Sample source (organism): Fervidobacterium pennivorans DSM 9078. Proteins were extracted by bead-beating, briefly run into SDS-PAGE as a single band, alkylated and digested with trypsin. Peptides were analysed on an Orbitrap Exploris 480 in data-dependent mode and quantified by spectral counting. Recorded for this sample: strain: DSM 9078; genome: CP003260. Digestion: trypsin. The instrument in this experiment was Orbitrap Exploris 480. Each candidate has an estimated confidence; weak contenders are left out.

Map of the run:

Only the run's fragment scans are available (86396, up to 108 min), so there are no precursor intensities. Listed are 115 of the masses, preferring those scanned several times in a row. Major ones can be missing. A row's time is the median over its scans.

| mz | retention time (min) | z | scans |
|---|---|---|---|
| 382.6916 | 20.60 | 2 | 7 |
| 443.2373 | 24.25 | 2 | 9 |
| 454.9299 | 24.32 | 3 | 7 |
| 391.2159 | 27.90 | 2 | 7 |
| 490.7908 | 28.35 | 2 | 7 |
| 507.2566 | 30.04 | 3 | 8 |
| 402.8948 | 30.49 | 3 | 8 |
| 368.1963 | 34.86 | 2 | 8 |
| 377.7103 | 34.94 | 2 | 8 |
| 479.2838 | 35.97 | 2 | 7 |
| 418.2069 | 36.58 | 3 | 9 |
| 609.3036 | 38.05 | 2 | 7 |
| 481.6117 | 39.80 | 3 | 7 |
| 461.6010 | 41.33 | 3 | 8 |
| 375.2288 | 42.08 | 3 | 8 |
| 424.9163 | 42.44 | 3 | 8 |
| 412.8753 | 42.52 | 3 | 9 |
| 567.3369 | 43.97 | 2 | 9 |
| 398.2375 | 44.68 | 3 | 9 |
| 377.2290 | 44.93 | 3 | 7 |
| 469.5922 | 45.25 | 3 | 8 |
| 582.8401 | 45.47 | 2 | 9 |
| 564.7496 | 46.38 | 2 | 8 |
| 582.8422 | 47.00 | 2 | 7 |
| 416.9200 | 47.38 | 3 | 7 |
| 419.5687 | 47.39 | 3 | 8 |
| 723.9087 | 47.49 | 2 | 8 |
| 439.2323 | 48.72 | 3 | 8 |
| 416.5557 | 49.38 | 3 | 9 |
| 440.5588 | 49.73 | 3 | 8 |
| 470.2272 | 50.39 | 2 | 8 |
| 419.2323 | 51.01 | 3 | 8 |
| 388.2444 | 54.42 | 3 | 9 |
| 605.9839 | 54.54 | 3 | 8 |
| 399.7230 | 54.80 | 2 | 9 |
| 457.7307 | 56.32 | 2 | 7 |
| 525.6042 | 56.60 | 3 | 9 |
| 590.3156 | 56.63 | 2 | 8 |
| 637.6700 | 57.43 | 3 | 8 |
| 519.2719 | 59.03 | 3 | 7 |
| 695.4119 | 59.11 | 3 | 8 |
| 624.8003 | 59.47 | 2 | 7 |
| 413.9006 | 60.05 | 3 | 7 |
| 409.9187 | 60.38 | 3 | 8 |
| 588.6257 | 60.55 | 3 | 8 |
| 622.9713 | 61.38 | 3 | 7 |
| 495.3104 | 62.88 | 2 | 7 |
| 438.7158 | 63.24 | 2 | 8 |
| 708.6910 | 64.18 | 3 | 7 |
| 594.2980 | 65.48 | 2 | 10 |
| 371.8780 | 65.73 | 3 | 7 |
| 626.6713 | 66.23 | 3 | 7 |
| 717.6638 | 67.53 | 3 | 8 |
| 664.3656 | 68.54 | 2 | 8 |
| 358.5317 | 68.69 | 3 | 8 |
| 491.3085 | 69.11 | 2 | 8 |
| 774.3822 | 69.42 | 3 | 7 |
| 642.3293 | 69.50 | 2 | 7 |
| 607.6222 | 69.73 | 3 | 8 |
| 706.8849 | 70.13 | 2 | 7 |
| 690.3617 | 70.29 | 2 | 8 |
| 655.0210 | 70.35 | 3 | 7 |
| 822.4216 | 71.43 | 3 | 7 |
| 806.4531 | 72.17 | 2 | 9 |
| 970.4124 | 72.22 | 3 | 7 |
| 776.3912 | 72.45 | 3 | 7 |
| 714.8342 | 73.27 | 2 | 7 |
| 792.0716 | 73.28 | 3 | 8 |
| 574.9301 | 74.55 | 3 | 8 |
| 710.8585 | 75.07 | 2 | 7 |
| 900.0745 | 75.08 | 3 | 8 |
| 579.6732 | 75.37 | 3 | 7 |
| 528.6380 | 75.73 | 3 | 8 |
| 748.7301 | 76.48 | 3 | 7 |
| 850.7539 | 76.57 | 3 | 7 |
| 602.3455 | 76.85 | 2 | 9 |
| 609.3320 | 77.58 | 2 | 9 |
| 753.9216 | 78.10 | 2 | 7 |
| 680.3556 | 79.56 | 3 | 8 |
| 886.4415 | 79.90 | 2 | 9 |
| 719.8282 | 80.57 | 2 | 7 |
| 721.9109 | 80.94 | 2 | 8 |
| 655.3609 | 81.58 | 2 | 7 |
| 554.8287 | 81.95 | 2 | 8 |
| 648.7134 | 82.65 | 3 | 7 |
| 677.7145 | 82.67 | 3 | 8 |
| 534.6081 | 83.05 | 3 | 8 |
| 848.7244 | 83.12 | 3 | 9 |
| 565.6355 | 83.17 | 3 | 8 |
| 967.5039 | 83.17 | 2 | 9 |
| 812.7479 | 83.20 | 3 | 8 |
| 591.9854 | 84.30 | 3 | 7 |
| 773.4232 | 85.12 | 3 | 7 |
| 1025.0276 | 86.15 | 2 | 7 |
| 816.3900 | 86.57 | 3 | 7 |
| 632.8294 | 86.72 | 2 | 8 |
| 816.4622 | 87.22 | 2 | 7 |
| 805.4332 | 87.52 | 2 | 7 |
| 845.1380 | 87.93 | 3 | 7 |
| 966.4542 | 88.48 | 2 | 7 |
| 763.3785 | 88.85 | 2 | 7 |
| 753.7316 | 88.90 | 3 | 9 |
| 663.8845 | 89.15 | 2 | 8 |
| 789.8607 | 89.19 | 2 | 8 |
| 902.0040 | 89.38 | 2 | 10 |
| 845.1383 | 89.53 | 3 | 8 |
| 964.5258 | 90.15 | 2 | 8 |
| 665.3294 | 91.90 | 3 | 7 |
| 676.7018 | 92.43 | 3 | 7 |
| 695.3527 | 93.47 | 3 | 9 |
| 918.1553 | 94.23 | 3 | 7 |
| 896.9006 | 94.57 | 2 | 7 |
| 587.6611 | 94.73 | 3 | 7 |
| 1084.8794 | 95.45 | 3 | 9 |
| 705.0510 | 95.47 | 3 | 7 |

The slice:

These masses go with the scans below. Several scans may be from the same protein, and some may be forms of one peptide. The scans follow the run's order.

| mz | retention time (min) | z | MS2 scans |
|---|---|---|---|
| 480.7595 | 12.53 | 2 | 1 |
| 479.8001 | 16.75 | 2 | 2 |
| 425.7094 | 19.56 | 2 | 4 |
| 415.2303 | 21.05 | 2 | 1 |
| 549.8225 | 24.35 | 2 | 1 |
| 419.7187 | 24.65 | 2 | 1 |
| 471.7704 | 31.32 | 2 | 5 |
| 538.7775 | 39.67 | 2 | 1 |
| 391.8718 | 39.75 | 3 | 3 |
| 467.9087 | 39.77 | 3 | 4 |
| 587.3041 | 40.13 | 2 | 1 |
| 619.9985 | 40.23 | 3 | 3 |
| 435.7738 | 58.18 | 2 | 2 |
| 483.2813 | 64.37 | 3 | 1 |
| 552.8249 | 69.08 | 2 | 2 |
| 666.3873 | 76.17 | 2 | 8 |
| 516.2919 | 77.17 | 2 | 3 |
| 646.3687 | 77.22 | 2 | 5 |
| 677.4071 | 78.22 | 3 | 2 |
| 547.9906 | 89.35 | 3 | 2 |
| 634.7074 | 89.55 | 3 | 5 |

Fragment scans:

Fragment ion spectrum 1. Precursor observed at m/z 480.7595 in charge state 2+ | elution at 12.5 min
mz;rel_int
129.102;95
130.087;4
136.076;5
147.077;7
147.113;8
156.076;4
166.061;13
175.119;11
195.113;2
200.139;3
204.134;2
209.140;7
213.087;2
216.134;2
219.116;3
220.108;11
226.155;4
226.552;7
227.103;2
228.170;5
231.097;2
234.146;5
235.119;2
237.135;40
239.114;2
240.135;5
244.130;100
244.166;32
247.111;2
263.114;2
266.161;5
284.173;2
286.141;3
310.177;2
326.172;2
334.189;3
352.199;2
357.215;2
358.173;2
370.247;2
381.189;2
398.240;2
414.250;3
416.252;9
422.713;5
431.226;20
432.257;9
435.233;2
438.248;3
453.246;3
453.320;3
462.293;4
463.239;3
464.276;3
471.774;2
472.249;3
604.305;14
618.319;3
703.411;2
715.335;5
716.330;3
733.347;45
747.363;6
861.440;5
Identified fragments:
mz,ion
175.119,y1
228.170,b2
357.215,b3
358.173,y6-H2O 2+
414.250,y3-H2O
422.713,y7-NH3 2+
431.226,y7 2+
432.257,y3
472.249,precursor-NH3 2+
604.305,y5
715.335,y6-H2O
716.330,y6-NH3
733.347,y6
861.440,y7
ID: VKEGDKER (prob. 99%)
Protein: Large ribosomal subunit protein bL19 (rplS, H9UBZ5)

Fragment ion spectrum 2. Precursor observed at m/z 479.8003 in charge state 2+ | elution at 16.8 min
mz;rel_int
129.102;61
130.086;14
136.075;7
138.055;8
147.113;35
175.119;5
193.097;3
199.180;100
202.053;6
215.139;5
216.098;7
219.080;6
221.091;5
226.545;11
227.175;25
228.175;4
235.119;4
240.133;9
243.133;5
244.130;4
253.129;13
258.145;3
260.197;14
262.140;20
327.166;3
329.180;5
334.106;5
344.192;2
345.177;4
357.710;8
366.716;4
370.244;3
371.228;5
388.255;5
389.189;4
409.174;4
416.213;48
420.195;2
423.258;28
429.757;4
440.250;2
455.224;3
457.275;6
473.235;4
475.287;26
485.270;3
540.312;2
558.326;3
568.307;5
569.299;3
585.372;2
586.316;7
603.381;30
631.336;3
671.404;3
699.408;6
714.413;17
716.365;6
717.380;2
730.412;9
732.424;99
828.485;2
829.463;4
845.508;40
Identified fragments:
mz,ion
129.102,y1-H2O
130.086,y1-NH3
147.113,y1
199.180,a2
215.139,internal-IE-CO
216.098,internal-SQ
227.175,b2
240.133,internal-EK-H2O
243.133,internal-IE
258.145,internal-EK
260.197,y2
327.166,internal-EKS-H2O
329.180,internal-SQL
344.192,internal-KSQ
345.177,internal-EKS
357.710,y6-H2O 2+
366.716,y6 2+
370.244,y3-H2O
371.228,y3-NH3
388.255,y3
423.258,y7 2+
457.275,y4-H2O
473.235,internal-EKSQ
475.287,y4
585.372,y5-H2O
603.381,y5
671.404,a6
699.408,b6
714.413,y6-H2O
732.424,y6
828.485,y7-NH3
845.508,y7
ID: IIEKSQLK (prob. 99%)
Protein: Large ribosomal subunit protein bL19 (rplS, H9UBZ5)

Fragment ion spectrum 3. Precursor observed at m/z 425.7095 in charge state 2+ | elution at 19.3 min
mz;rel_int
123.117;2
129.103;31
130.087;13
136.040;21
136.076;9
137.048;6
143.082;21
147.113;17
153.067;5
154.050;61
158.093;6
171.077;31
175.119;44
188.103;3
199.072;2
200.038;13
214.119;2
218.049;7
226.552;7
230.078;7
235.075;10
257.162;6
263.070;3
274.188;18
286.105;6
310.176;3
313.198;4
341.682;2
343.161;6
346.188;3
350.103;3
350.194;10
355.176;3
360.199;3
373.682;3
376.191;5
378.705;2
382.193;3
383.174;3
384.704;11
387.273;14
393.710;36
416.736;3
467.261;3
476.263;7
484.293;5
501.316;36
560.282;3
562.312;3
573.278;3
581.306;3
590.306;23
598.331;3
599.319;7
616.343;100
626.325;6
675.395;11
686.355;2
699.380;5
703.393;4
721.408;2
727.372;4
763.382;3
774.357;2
Identified fragments:
mz,ion
158.093,y1-NH3
171.077,b2-CH4SO
175.119,y1
235.075,b2
257.162,y2-NH3
274.188,y2
286.105,b3-CH4SO
343.161,internal-DNL
350.103,b3
350.194,y6-CH4SO 2+
373.682,y6-NH3 2+
382.193,y6 2+
387.273,y3
393.710,precursor-CH4SO 2+
484.293,y4-NH3
501.316,y4
598.331,y5-H2O
599.319,y5-NH3
616.343,y5
699.380,y6-CH4SO
763.382,y6
ID: SM(+15.99)DNLVR (prob. 99%)
Protein: Large ribosomal subunit protein bL19 (rplS, H9UBZ5)

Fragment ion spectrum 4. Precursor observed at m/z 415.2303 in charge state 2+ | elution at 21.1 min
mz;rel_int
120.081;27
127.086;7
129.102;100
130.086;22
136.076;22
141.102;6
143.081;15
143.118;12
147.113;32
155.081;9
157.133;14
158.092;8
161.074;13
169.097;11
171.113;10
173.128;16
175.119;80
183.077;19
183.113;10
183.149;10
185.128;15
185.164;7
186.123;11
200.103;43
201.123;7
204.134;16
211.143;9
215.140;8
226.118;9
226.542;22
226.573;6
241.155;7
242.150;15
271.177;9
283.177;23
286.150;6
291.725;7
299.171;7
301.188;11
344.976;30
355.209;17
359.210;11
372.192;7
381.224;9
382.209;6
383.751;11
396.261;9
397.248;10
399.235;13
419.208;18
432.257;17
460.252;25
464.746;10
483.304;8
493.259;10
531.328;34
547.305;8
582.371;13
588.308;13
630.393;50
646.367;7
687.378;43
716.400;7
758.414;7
Identified fragments:
mz,ion
143.081,b2
158.092,y1-NH3
175.119,y1
200.103,b3
286.150,y2-H2O
299.171,internal-AGGI
460.252,y4
687.378,y7
758.414,y8
ID: AAGGIGVER (prob. 98%)
Protein: Large ribosomal subunit protein bL19 (rplS, H9UBZ5)

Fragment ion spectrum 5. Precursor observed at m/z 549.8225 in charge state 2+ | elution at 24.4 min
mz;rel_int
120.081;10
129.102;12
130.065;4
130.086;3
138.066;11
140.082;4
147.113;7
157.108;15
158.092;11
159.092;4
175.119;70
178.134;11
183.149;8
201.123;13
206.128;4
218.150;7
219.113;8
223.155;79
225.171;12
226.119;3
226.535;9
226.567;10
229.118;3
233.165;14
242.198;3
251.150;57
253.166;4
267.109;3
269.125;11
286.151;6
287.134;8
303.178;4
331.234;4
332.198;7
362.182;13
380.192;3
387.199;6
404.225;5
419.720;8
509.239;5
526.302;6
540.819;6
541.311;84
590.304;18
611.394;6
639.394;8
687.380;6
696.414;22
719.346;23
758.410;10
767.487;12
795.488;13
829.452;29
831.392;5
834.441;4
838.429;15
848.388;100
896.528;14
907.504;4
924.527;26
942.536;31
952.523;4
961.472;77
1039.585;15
Against scan 4, this peptide measures about 269.18 Da heavier. Recurring here: that scan's y1, y7 and y8.
Identified fragments:
mz,ion
157.108,y1-H2O
158.092,y1-NH3
175.119,y1
242.198,a2
253.166,b2-NH3
286.151,y2-H2O
287.134,y2-NH3
540.819,precursor-H2O 2+
541.311,precursor-NH3 2+
611.394,a7
639.394,b7
687.380,y7
696.414,b8
758.410,y8
767.487,a9
795.488,b9
829.452,y9
896.528,a10
907.504,b10-NH3
924.527,b10
942.536,y10
ID: RIAAGGIGVER (prob. 99%)
Protein: Large ribosomal subunit protein bL19 (rplS, H9UBZ5)
Probably co-isolated: HLEEWTQR/2 at m/z 549.77, with b2 251.150, y2 303.178, b3 380.192, y3 404.225, b4 509.239, y4 590.304, y5 719.346, y6 848.388, y7 961.472

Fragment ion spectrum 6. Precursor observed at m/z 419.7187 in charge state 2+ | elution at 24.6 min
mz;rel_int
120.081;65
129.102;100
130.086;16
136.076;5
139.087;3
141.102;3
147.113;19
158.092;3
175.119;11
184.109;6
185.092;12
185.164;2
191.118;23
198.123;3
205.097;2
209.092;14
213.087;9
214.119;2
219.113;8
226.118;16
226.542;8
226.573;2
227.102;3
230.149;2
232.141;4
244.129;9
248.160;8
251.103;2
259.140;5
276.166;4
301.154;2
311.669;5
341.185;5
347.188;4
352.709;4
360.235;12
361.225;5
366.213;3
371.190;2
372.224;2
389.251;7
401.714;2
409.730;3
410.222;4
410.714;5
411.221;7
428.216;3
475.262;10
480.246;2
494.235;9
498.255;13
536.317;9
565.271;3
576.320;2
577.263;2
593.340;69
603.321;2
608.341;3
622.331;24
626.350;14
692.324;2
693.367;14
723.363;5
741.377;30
Identified fragments: none
ID: not identified

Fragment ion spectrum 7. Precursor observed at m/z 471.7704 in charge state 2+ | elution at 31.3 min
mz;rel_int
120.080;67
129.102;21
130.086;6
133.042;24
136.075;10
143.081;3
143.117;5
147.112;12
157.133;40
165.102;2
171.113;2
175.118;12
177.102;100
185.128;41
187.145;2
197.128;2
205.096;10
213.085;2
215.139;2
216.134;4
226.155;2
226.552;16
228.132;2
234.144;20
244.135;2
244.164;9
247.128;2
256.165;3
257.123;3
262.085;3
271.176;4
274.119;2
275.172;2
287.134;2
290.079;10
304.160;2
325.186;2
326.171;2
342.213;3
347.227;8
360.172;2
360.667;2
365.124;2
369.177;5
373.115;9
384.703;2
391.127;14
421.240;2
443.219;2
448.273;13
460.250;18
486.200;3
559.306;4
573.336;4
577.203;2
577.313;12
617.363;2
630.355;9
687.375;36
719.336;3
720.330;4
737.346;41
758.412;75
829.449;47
Compared with scan 4, this peptide measures about 113.08 Da heavier. The peaks in common include that scan's y1, y4, y7 and y8. Shifted by that mass: scan 4's b2 to 256.165 (b3 here).
Identified fragments:
mz,ion
157.133,a2
175.118,y1
185.128,b2
228.132,internal-GGI
256.165,b3
257.123,internal-AAGG
287.134,y2-NH3
304.160,y2
443.219,y4-NH3
460.250,y4
573.336,y5
630.355,y6
687.375,y7
758.412,y8
829.449,y9
ID: IAAGGIGVER (prob. 99%)
Protein: Large ribosomal subunit protein bL19 (rplS, H9UBZ5)
Probably co-isolated: GFC(+57.02)ETLSK/2 at m/z 471.22, with y1 147.112, b2 205.096, y2 234.144, y3 347.227, b3 365.124, y4 448.273, y5 577.313, y6 737.346

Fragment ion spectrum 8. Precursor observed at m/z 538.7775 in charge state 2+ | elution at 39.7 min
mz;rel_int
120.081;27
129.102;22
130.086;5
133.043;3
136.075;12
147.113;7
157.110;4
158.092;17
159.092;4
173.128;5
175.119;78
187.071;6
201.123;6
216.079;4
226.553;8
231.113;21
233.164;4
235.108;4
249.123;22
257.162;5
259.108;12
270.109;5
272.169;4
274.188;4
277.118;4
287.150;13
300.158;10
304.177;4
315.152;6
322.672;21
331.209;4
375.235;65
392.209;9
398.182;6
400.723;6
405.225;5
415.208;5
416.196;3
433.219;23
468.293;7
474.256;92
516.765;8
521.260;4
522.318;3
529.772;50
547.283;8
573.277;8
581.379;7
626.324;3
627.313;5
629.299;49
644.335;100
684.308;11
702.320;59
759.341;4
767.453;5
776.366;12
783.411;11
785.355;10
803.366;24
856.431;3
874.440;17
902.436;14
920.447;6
Identified fragments:
mz,ion
120.081,immonium F
157.110,y1-H2O
158.092,y1-NH3
173.128,internal-TV-CO
175.119,y1
201.123,internal-TV
249.123,a2
257.162,y2-NH3
259.108,b2-H2O
270.109,internal-PGD
274.188,y2
277.118,b2
304.177,internal-FR
322.672,y6 2+
375.235,y3
392.209,y7-NH3 2+
400.723,y7 2+
405.225,a3
415.208,b3-H2O
416.196,b3-NH3
433.219,b3
474.256,y8 2+
529.772,precursor-H2O 2+
547.283,y5
626.324,y6-H2O
627.313,y6-NH3
644.335,y6
684.308,b6-H2O
702.320,b6
783.411,y7-NH3
785.355,b7-H2O
803.366,b7
874.440,a8
902.436,b8
ID: EFRPGDTVR (prob. 99%)
Protein: Large ribosomal subunit protein bL19 (rplS, H9UBZ5)

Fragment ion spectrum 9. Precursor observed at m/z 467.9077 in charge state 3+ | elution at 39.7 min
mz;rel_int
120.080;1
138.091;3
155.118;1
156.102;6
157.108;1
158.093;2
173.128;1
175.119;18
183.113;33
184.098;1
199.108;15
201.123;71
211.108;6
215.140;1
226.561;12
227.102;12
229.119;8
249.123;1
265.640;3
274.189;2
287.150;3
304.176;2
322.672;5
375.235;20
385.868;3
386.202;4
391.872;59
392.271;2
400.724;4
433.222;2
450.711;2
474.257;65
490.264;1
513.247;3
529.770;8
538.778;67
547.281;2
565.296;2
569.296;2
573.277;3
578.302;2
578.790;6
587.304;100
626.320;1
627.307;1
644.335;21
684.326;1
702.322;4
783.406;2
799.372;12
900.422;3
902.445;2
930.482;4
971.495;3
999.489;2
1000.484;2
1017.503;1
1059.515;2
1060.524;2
Relative to scan 8, the neutral mass is about 325.16 Da heavier. Shared peaks include that scan's y1, y2, y3, y5, y6, y6 2+, y7 2+ and y8 2+.
Identified fragments:
mz,ion
120.080,immonium F
157.108,y1-H2O
158.093,y1-NH3
175.119,y1
199.108,internal-PE-CO
201.123,a2
211.108,b2-H2O
227.102,internal-PE
229.119,b2
274.189,y2
304.176,internal-FR
322.672,y6 2+
375.235,y3
391.872,y10 3+
400.724,y7 2+
433.222,internal-EFR
474.257,y8 2+
490.264,y4
529.770,y9-H2O 2+
538.778,y9 2+
547.281,y5
578.302,y10-H2O 2+
578.790,y10-NH3 2+
587.304,y10 2+
626.320,y6-H2O
627.307,y6-NH3
644.335,y6
783.406,y7-NH3
930.482,y8-NH3
1059.515,y9-NH3
1060.524,y9-NH3 isotope
ID: EVPEFRPGDTVR (prob. 99%)
Protein: Large ribosomal subunit protein bL19 (rplS, H9UBZ5)

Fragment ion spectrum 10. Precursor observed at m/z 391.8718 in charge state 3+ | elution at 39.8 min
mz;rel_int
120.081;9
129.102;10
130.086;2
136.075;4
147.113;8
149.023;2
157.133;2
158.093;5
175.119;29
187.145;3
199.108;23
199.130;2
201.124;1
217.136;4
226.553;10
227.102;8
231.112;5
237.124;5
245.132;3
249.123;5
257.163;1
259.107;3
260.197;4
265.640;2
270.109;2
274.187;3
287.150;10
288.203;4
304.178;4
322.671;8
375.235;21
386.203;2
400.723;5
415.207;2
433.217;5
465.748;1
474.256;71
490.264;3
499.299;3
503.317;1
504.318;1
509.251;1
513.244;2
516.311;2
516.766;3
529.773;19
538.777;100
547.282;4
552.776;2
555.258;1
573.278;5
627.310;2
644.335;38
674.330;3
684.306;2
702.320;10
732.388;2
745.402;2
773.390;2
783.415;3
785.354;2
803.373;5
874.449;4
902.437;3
Relative to scan 8, this peptide measures about 97.05 Da heavier. The peaks in common include scan 8's y1, y2, y3, y5, y6, y6 2+, y7 2+ and y8 2+.
Identified fragments:
mz,ion
120.081,immonium F
158.093,y1-NH3
175.119,y1
199.108,a2
201.124,internal-TV
227.102,b2
237.124,y4-NH3 2+
257.163,y2-NH3
265.640,b4 2+
270.109,internal-PGD
274.187,y2
304.178,internal-FR
322.671,y6 2+
375.235,y3
400.723,y7 2+
415.207,internal-EFR-H2O
433.217,internal-EFR
465.748,y8-NH3 2+
474.256,y8 2+
490.264,y4
513.244,b4-NH3
529.773,y9-H2O 2+
538.777,y9 2+
547.282,y5
627.310,y6-NH3
644.335,y6
783.415,y7-NH3
ID: PEFRPGDTVR (prob. 99%)
Protein: Large ribosomal subunit protein bL19 (rplS, H9UBZ5)

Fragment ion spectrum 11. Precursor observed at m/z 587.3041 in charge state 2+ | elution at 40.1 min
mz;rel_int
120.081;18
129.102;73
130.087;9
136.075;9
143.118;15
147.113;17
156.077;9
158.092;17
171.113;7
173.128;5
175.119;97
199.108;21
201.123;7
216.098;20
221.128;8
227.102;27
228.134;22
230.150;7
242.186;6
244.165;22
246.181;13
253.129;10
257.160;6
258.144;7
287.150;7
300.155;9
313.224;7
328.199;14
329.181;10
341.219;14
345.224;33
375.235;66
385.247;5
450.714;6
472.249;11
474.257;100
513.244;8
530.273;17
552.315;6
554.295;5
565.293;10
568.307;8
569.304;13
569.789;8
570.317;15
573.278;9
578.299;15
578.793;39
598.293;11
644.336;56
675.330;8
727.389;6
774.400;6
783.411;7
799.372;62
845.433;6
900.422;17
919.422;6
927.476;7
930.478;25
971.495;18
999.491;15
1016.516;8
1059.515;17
The same neutral mass as scan 10, at another charge and at about the same time. Shared peaks include scan 10's b2, y1, y3, y6 and y8 2+.
Identified fragments:
mz,ion
120.081,immonium F
158.092,y1-NH3
173.128,internal-TV-CO
175.119,y1
199.108,a2
201.123,internal-TV
227.102,b2
257.160,y2-NH3
375.235,y3
450.714,b8 2+
472.249,y4-H2O
474.257,y8 2+
513.244,b4-NH3
530.273,b4
578.299,precursor-H2O 2+
578.793,precursor-NH3 2+
644.336,y6
783.411,y7-NH3
799.372,b7
900.422,b8
930.478,y8-NH3
971.495,a9
999.491,b9
1059.515,y9-NH3
ID: PEFRPGDTVR (prob. 98%)
Protein: Large ribosomal subunit protein bL19 (rplS, H9UBZ5)

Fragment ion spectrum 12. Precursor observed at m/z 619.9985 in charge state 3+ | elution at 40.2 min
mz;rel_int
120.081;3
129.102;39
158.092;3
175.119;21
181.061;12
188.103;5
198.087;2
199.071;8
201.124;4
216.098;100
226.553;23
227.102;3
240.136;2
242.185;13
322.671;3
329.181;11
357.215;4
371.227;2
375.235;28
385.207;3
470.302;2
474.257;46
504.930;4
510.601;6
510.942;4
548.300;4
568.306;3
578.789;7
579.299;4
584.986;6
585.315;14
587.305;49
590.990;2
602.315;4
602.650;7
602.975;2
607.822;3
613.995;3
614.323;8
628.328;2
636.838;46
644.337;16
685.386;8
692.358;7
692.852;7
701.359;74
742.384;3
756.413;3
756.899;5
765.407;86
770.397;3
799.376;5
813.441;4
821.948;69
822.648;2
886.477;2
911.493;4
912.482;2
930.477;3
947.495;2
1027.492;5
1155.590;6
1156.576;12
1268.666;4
Against scan 9, this peptide measures about 456.27 Da heavier. Recurring here: scan 9's y1, y3, y6, y6 2+, y8 2+ and y10 2+. Moved by the same mass: scan 9's b2 to 685.386 (b6 here).
Identified fragments:
mz,ion
120.081,immonium F
158.092,y1-NH3
175.119,y1
188.103,a2
198.087,b2-H2O
199.071,b2-NH3
201.124,internal-TV
216.098,b2
227.102,internal-PE
242.185,internal-LK
322.671,y6 2+
329.181,b3
357.215,internal-KEV
371.227,internal-LKE
375.235,y3
474.257,y8 2+
548.300,y14 3+
568.306,b5-H2O
578.789,y10-NH3 2+
587.305,y10 2+
590.990,y15 3+
613.995,precursor-H2O 3+
614.323,precursor-NH3 3+
628.328,y11-NH3 2+
636.838,y11 2+
644.337,y6
685.386,b6
692.358,y12-H2O 2+
692.852,y12-NH3 2+
701.359,y12 2+
742.384,b13 2+
756.899,y13-NH3 2+
765.407,y13 2+
813.441,y14-NH3 2+
821.948,y14 2+
930.477,y8-NH3
1155.590,y10-H2O
1156.576,y10-NH3
ID: SQLKEVPEFRPGDTVR (prob. 99%)
Protein: Large ribosomal subunit protein bL19 (rplS, H9UBZ5)

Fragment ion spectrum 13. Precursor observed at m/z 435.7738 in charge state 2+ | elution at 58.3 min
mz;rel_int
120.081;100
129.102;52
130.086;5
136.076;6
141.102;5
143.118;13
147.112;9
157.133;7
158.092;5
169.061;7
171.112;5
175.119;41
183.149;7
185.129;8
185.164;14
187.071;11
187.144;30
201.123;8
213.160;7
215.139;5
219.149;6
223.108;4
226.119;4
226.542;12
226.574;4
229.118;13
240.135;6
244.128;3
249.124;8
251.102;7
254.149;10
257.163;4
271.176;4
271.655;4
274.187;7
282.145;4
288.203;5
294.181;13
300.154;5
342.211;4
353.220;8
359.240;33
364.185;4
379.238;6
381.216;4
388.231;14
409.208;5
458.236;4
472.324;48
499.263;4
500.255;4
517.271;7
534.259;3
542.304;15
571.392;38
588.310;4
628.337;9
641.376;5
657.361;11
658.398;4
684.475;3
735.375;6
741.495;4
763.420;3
Identified fragments:
mz,ion
158.092,y1-NH3
169.061,b2-H2O
175.119,y1
187.071,b2
271.176,y2-NH3
282.145,b3-H2O
288.203,y2
300.154,b3
342.211,y3-NH3
359.240,y3
381.216,b4-H2O
472.324,y4
571.392,y5
684.475,y6
741.495,y7
ID: EGIVIAIR (prob. 99%)
Protein: Large ribosomal subunit protein bL19 (rplS, H9UBZ5)

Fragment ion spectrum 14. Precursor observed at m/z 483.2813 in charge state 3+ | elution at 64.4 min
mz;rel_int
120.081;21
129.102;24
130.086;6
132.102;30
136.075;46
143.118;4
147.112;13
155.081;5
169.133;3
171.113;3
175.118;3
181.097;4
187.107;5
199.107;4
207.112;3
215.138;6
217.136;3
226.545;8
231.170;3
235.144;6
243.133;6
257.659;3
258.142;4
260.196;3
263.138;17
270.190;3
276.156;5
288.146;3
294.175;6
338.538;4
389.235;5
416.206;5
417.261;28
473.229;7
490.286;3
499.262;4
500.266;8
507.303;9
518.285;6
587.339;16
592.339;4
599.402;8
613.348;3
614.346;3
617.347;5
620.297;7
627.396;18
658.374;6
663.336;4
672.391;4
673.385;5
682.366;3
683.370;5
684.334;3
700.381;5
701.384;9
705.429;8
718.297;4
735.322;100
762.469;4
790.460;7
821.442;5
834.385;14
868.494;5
Identified fragments:
mz,ion
120.081,immonium F
129.102,y1-H2O
130.086,y1-NH3
136.075,immonium Y
147.112,y1
257.659,b4 2+
258.142,y2-H2O
270.190,b2
276.156,y2
294.175,y5 2+
389.235,y3
417.261,b3
490.286,y4
587.339,y5
599.402,a5
627.396,b5
658.374,y6
762.469,a6
790.460,b6
821.442,y7
ID: RIFPLYAPTIEK (prob. 99%)
Protein: Large ribosomal subunit protein bL19 (rplS, H9UBZ5)

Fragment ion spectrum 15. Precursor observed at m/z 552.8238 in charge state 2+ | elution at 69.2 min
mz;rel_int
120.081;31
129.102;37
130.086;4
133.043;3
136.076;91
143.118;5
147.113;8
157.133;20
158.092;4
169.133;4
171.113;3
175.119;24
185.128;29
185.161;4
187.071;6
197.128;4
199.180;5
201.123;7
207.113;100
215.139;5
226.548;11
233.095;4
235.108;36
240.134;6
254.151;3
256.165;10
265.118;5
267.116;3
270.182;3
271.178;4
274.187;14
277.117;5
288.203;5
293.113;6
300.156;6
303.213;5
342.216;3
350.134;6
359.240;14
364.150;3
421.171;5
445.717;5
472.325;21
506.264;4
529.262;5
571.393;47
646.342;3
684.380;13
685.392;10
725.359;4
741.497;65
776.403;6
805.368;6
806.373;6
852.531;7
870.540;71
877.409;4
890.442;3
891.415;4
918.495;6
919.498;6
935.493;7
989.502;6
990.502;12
Compared with scan 13, this peptide measures about 234.10 Da heavier. The peaks in common include scan 13's y1, y2, y3, y4, y5 and y7. Shifted by that mass: scan 13's b2 to 421.171 (b4 here).
Identified fragments:
mz,ion
136.076,immonium Y
143.118,internal-GI-CO
157.133,internal-IA-CO
158.092,y1-NH3
171.113,internal-GI
175.119,y1
185.128,internal-IA
187.071,internal-EG
207.113,a2
235.108,b2
265.118,internal-YE-CO
270.182,internal-GIV
271.178,y2-NH3
288.203,y2
293.113,internal-YE
300.156,internal-EGI
342.216,y3-NH3
350.134,internal-YEG
359.240,y3
364.150,b3
421.171,b4
472.325,y4
571.393,y5
741.497,y7
852.531,y8-H2O
870.540,y8
ID: AYEGIVIAIR (prob. 99%)
Protein: Large ribosomal subunit protein bL19 (rplS, H9UBZ5)

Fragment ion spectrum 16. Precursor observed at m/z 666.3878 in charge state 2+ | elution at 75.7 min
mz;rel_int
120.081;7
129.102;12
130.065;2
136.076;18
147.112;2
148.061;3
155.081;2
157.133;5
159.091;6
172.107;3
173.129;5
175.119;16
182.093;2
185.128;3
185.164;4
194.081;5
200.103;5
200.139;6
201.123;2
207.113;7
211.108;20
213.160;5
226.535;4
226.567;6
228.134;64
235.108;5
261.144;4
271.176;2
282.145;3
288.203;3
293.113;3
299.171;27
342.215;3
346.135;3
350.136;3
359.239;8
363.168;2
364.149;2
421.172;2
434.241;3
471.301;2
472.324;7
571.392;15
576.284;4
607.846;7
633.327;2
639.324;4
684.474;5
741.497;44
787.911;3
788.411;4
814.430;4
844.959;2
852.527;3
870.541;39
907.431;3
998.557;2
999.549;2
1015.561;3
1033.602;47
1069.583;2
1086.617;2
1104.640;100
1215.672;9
Compared with scan 15, the neutral mass is about 227.13 Da heavier. The peaks in common include scan 15's y1, y2, y3, y4, y5, y7 and y8.
Identified fragments:
mz,ion
136.076,immonium Y
157.133,internal-IA-CO
172.107,internal-QA-CO
175.119,y1
185.128,internal-IA
185.164,internal-IV-CO
200.103,internal-QA
200.139,a2
207.113,internal-AY-CO
211.108,b2-NH3
213.160,internal-IV
228.134,b2
235.108,internal-AY
271.176,a3
282.145,b3-NH3
288.203,y2
293.113,internal-YE
299.171,b3
342.215,y3-NH3
350.136,internal-YEG
359.239,y3
363.168,internal-QAY
364.149,internal-AYE
421.172,internal-AYEG
472.324,y4
571.392,y5
607.846,y11-H2O 2+
684.474,y6
741.497,y7
852.527,y8-H2O
870.541,y8
1033.602,y9
1104.640,y10
1215.672,y11-NH3
ID: VQAYEGIVIAIR (prob. 99%)
Protein: Large ribosomal subunit protein bL19 (rplS, H9UBZ5)

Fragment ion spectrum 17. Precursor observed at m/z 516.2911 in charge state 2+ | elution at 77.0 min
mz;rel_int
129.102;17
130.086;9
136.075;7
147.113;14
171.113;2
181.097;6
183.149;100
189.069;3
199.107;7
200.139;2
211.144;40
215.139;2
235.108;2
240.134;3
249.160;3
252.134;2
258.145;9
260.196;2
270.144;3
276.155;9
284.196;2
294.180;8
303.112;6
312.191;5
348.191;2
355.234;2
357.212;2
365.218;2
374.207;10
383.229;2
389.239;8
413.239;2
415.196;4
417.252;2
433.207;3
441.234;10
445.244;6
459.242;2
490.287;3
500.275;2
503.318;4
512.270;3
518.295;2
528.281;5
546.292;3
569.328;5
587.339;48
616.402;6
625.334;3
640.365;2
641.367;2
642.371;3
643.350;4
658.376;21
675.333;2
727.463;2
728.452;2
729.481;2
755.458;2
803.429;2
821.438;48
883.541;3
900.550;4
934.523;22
Compared with scan 14, this peptide measures about 416.25 Da lighter. Shared peaks include that scan's y1, y2, y3, y4, y5, y6 and y7. Moved by the same mass: scan 14's b5 to 211.144 (b2 here), b6 to 374.207 (b3 here).
Identified fragments:
mz,ion
129.102,y1-H2O
130.086,y1-NH3
136.075,immonium Y
147.113,y1
171.113,internal-PT-CO
181.097,internal-PT-H2O
183.149,a2
199.107,internal-PT
211.144,b2
215.139,internal-TI
235.108,internal-YA
252.134,internal-APT-H2O
258.145,y2-H2O
270.144,internal-APT
276.155,y2
294.180,internal-PTI-H2O
312.191,internal-PTI
348.191,internal-LYA
374.207,b3
383.229,internal-APTI
389.239,y3
417.252,a4
433.207,internal-YAPT
441.234,internal-PTIE
445.244,b4
490.287,y4
569.328,y5-H2O
587.339,y5
625.334,b6-H2O
640.365,y6-H2O
643.350,b6
658.376,y6
803.429,y7-H2O
821.438,y7
934.523,y8
ID: PLYAPTIEK (prob. 99%)
Protein: Large ribosomal subunit protein bL19 (rplS, H9UBZ5)

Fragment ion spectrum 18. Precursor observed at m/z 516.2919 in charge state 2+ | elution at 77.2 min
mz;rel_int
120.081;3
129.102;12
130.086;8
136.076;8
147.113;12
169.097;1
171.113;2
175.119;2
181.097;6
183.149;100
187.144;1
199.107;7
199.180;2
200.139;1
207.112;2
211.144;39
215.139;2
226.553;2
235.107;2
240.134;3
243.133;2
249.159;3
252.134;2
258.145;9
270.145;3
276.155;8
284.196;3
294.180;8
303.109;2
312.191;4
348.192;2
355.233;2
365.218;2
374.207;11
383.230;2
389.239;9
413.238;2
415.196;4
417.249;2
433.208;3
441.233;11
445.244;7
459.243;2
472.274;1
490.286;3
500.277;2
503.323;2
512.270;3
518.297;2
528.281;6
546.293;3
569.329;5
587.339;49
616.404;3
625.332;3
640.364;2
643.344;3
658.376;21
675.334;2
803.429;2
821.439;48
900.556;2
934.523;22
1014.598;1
Same precursor as scan 17 and at about the same time. Recurring here: that scan's y1, y2, y3, y4, y5, y6, y7 and y8.
Identified fragments:
mz,ion
129.102,y1-H2O
130.086,y1-NH3
136.076,immonium Y
147.113,y1
169.097,internal-AP
171.113,internal-PT-CO
181.097,internal-PT-H2O
183.149,a2
187.144,internal-TI-CO
199.107,internal-PT
207.112,internal-YA-CO
211.144,b2
215.139,internal-TI
235.107,internal-YA
243.133,internal-IE
252.134,internal-APT-H2O
258.145,y2-H2O
270.145,internal-APT
276.155,y2
294.180,internal-PTI-H2O
312.191,internal-PTI
348.192,internal-LYA
374.207,b3
383.230,internal-APTI
389.239,y3
417.249,a4
433.208,internal-YAPT
441.233,internal-PTIE
445.244,b4
472.274,y4-H2O
490.286,y4
569.329,y5-H2O
587.339,y5
625.332,b6-H2O
640.364,y6-H2O
643.344,b6
658.376,y6
803.429,y7-H2O
821.439,y7
934.523,y8
ID: PLYAPTIEK (prob. 99%)
Protein: Large ribosomal subunit protein bL19 (rplS, H9UBZ5)

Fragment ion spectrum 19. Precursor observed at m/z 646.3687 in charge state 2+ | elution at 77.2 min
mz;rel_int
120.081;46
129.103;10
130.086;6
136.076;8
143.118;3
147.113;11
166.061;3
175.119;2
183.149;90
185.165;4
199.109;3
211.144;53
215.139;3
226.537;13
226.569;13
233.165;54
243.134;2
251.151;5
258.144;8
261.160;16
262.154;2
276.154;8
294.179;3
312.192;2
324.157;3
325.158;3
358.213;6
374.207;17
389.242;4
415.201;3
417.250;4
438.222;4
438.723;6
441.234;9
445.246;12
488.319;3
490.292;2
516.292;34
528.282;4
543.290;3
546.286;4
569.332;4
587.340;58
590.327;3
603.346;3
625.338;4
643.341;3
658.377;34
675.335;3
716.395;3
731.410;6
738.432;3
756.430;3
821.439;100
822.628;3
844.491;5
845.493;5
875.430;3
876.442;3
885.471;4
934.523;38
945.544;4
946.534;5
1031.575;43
Relative to scan 14, this peptide measures about 156.10 Da lighter. Recurring here: that scan's y1, y2, y3, y4, y5, y6 and y7. Shifted by that mass: scan 14's b3 to 261.160 (b2 here).
Identified fragments:
mz,ion
120.081,immonium F
129.103,y1-H2O
130.086,y1-NH3
136.076,immonium Y
147.113,y1
183.149,internal-PL-CO
199.109,internal-PT
211.144,internal-PL
215.139,internal-TI
233.165,a2
243.134,internal-IE
258.144,y2-H2O
261.160,b2
276.154,y2
294.179,internal-PTI-H2O
312.192,internal-PTI
358.213,b3
374.207,internal-PLY
389.242,y3
441.234,internal-PTIE
445.246,internal-PLYA
490.292,y4
516.292,y9 2+
569.332,y5-H2O
587.340,y5
643.341,internal-PLYAPT
658.377,y6
821.439,y7
934.523,y8
1031.575,y9
ID: IFPLYAPTIEK (prob. 99%)
Protein: Large ribosomal subunit protein bL19 (rplS, H9UBZ5)

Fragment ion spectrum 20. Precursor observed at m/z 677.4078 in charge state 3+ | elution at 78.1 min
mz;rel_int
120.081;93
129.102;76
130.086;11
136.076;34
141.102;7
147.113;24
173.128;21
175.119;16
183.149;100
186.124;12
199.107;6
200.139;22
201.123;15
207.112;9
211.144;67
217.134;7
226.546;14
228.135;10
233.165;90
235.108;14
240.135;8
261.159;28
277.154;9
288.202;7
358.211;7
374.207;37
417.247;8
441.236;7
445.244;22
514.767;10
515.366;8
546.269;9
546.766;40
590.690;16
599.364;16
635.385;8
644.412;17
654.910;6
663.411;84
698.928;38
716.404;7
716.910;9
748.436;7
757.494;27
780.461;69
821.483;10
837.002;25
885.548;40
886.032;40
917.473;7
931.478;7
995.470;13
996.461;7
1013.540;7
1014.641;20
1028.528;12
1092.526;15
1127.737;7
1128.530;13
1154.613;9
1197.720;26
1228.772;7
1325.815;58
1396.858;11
Compared with scan 19, this peptide measures about 738.48 Da heavier. The peaks in common include that scan's b2, b3 and y1. Shifted by that mass: that scan's y2 to 1014.641 (y8 here), y4 to 1228.772 (y10 here), y5 to 1325.815 (y11 here), y6 to 1396.858 (y12 here).
Identified fragments:
mz,ion
120.081,immonium F
129.102,y1-H2O
130.086,y1-NH3
136.076,immonium Y
147.113,y1
183.149,internal-PL-CO
199.107,internal-PT
200.139,y3-NH3 2+
207.112,internal-YA-CO
211.144,internal-PL
233.165,a2
235.108,internal-YA
261.159,b2
277.154,internal-LY
358.211,b3
374.207,internal-PLY
441.236,internal-PTIE
445.244,internal-PLYA
515.366,y4
590.690,y15 3+
644.412,y5
663.411,y11 2+
698.928,y12 2+
757.494,y6
780.461,y13 2+
837.002,y14 2+
1014.641,y8
1228.772,y10
1325.815,y11
1396.858,y12
ID: IFPLYAPTIEKIEVLRK (prob. 99%)
Protein: Large ribosomal subunit protein bL19 (rplS, H9UBZ5)

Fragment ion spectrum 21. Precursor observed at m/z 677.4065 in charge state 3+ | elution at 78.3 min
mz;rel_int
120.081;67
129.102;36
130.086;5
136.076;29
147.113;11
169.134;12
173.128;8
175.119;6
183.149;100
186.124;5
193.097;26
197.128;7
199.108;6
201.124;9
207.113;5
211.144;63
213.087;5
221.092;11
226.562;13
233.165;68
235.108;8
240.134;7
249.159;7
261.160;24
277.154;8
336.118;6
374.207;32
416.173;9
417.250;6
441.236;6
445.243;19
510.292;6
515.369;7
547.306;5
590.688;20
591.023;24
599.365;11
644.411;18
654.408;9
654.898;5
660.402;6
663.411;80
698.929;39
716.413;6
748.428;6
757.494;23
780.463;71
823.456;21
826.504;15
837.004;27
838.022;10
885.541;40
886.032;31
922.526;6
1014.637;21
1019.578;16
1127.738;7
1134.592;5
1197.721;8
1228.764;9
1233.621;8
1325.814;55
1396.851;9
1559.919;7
The same precursor as scan 20 and at about the same time. Recurring here: scan 20's y10, y11, y11 2+, y12, y12 2+, y13 2+, y14 2+ and y15 3+.
Identified fragments:
mz,ion
120.081,immonium F
129.102,y1-H2O
130.086,y1-NH3
136.076,immonium Y
147.113,y1
183.149,internal-PL-CO
199.108,internal-PT
207.113,internal-YA-CO
211.144,internal-PL
233.165,a2
235.108,internal-YA
249.159,internal-LY-CO
261.160,b2
277.154,internal-LY
374.207,internal-PLY
441.236,internal-PTIE
445.243,internal-PLYA
515.369,y4
590.688,y15 3+
591.023,y15 3+ isotope
644.411,y5
654.408,y11-H2O 2+
654.898,y11-NH3 2+
663.411,y11 2+
698.929,y12 2+
757.494,y6
780.463,y13 2+
837.004,y14 2+
885.541,y15 2+
1014.637,y8
1228.764,y10
1325.814,y11
1396.851,y12
1559.919,y13
ID: IFPLYAPTIEKIEVLRK (prob. 99%)
Protein: Large ribosomal subunit protein bL19 (rplS, H9UBZ5)
Probably co-isolated: GYDPVYLLEASK/2 at m/z 677.85, with b2 221.092, b3 336.118, y5 547.306, y7 823.456, y8 922.526, y9 1019.578

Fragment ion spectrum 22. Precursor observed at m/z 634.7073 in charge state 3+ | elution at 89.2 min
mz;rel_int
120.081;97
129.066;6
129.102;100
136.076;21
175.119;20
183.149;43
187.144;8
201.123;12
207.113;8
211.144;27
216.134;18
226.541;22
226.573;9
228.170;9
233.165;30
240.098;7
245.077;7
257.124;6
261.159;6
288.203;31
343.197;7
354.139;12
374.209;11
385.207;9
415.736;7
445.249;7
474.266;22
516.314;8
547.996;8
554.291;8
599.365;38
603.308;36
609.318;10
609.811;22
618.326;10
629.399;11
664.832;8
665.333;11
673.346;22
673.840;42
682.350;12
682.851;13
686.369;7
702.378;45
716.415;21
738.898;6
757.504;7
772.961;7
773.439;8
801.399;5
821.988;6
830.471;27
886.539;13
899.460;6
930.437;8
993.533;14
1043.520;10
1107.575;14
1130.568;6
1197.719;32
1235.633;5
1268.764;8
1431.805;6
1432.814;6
Compared with scan 21, this peptide measures about 128.10 Da lighter. Shared peaks include that scan's b2. Moved by the same mass, divided by the ion's charge: scan 21's y5 to 516.314 (y4 here), y6 to 629.399 (y5 here), y8 to 886.539 (y7 here), y11 to 1197.719 (y10 here), y11 2+ to 599.365 (y10 2+ here).
Identified fragments:
mz,ion
120.081,immonium F
136.076,immonium Y
175.119,y1
233.165,a2
261.159,b2
288.203,y2
374.209,internal-PLY
516.314,y4
599.365,y10 2+
629.399,y5
716.415,y12 2+
757.504,y6
772.961,y13 2+
886.539,y7
1197.719,y10
1268.764,y11
1431.805,y12
1432.814,y12 isotope
ID: IFPLYAPTIEKIEVLR (prob. 99%)
Protein: Large ribosomal subunit protein bL19 (rplS, H9UBZ5)

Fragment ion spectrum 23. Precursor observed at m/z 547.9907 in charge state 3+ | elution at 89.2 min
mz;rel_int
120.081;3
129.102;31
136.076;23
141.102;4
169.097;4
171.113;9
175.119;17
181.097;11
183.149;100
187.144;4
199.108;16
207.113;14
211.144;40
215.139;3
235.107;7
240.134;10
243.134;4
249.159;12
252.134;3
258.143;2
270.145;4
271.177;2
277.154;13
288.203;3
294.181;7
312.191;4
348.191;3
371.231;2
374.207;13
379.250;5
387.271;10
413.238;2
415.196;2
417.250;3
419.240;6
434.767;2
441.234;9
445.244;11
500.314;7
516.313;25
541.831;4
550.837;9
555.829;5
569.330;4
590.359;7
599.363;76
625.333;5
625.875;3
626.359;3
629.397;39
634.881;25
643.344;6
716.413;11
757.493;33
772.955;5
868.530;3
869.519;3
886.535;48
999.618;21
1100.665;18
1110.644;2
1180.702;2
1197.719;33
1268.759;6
Compared with scan 22, this peptide measures about 260.15 Da lighter. Recurring here: scan 22's y5, y6, y7, y10, y10 2+, y11, y12 2+ and y13 2+.
Identified fragments:
mz,ion
136.076,immonium Y
141.102,internal-AP-CO
169.097,internal-AP
171.113,internal-PT-CO
175.119,y1
181.097,internal-PT-H2O
183.149,a2
187.144,internal-TI-CO
199.108,internal-PT
207.113,internal-YA-CO
211.144,b2
215.139,internal-TI
235.107,internal-YA
240.134,internal-EK-H2O
243.134,internal-IE
249.159,internal-LY-CO
252.134,internal-APT-H2O
258.143,internal-EK
270.145,internal-APT
271.177,y2-NH3
277.154,internal-LY
288.203,y2
294.181,internal-PTI-H2O
312.191,internal-PTI
348.191,internal-LYA
371.231,internal-IEK
374.207,b3
379.250,y6 2+
387.271,y3
417.250,a4
434.767,y7-H2O 2+
441.234,internal-PTIE
445.244,b4
500.314,y8 2+
516.313,y4
541.831,y9-H2O 2+
550.837,y9 2+
569.330,internal-PTIEK
590.359,y10-H2O 2+
599.363,y10 2+
625.333,b6-H2O
625.875,y11-H2O 2+
629.397,y5
634.881,y11 2+
643.344,b6
716.413,y12 2+
757.493,y6
772.955,y13 2+
868.530,y7-H2O
886.535,y7
999.618,y8
1100.665,y9
1180.702,y10-NH3
1197.719,y10
1268.759,y11
ID: PLYAPTIEKIEVLR (prob. 99%)
Protein: Large ribosomal subunit protein bL19 (rplS, H9UBZ5)

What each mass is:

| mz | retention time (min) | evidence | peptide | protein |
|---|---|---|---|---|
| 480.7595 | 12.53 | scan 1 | VKEGDKER | rplS |
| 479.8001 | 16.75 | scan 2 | IIEKSQLK | rplS |
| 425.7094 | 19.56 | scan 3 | SM(+15.99)DNLVR | rplS |
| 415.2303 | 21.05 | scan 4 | AAGGIGVER | rplS |
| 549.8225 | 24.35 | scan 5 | RIAAGGIGVER | rplS |
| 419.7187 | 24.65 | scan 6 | unknown | - |
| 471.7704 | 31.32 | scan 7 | IAAGGIGVER | rplS |
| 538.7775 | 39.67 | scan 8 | EFRPGDTVR | rplS |
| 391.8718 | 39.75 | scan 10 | PEFRPGDTVR | rplS |
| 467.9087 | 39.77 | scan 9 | EVPEFRPGDTVR | rplS |
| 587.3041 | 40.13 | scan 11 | PEFRPGDTVR | rplS |
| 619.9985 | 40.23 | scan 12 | SQLKEVPEFRPGDTVR | rplS |
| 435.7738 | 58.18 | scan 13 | EGIVIAIR | rplS |
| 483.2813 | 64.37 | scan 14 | RIFPLYAPTIEK | rplS |
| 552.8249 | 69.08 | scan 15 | AYEGIVIAIR | rplS |
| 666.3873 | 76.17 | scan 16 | VQAYEGIVIAIR | rplS |
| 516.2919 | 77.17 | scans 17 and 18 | PLYAPTIEK | rplS |
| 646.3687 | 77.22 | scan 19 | IFPLYAPTIEK | rplS |
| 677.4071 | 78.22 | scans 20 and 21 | IFPLYAPTIEKIEVLRK | rplS |
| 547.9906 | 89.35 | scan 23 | PLYAPTIEKIEVLR | rplS |
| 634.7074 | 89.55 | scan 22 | IFPLYAPTIEKIEVLR | rplS |

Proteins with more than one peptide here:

- Scans 1, 2, 3, 4, 5, 7, 8, 9, 10, 11, 12, 13, 14, 15, 16, 17, 18, 19, 20, 21, 22 and 23: 19 peptides of Large ribosomal subunit protein bL19 (rplS, H9UBZ5). These scans cover residues 2-28, 33-52 and 64-91 of its 115 residues.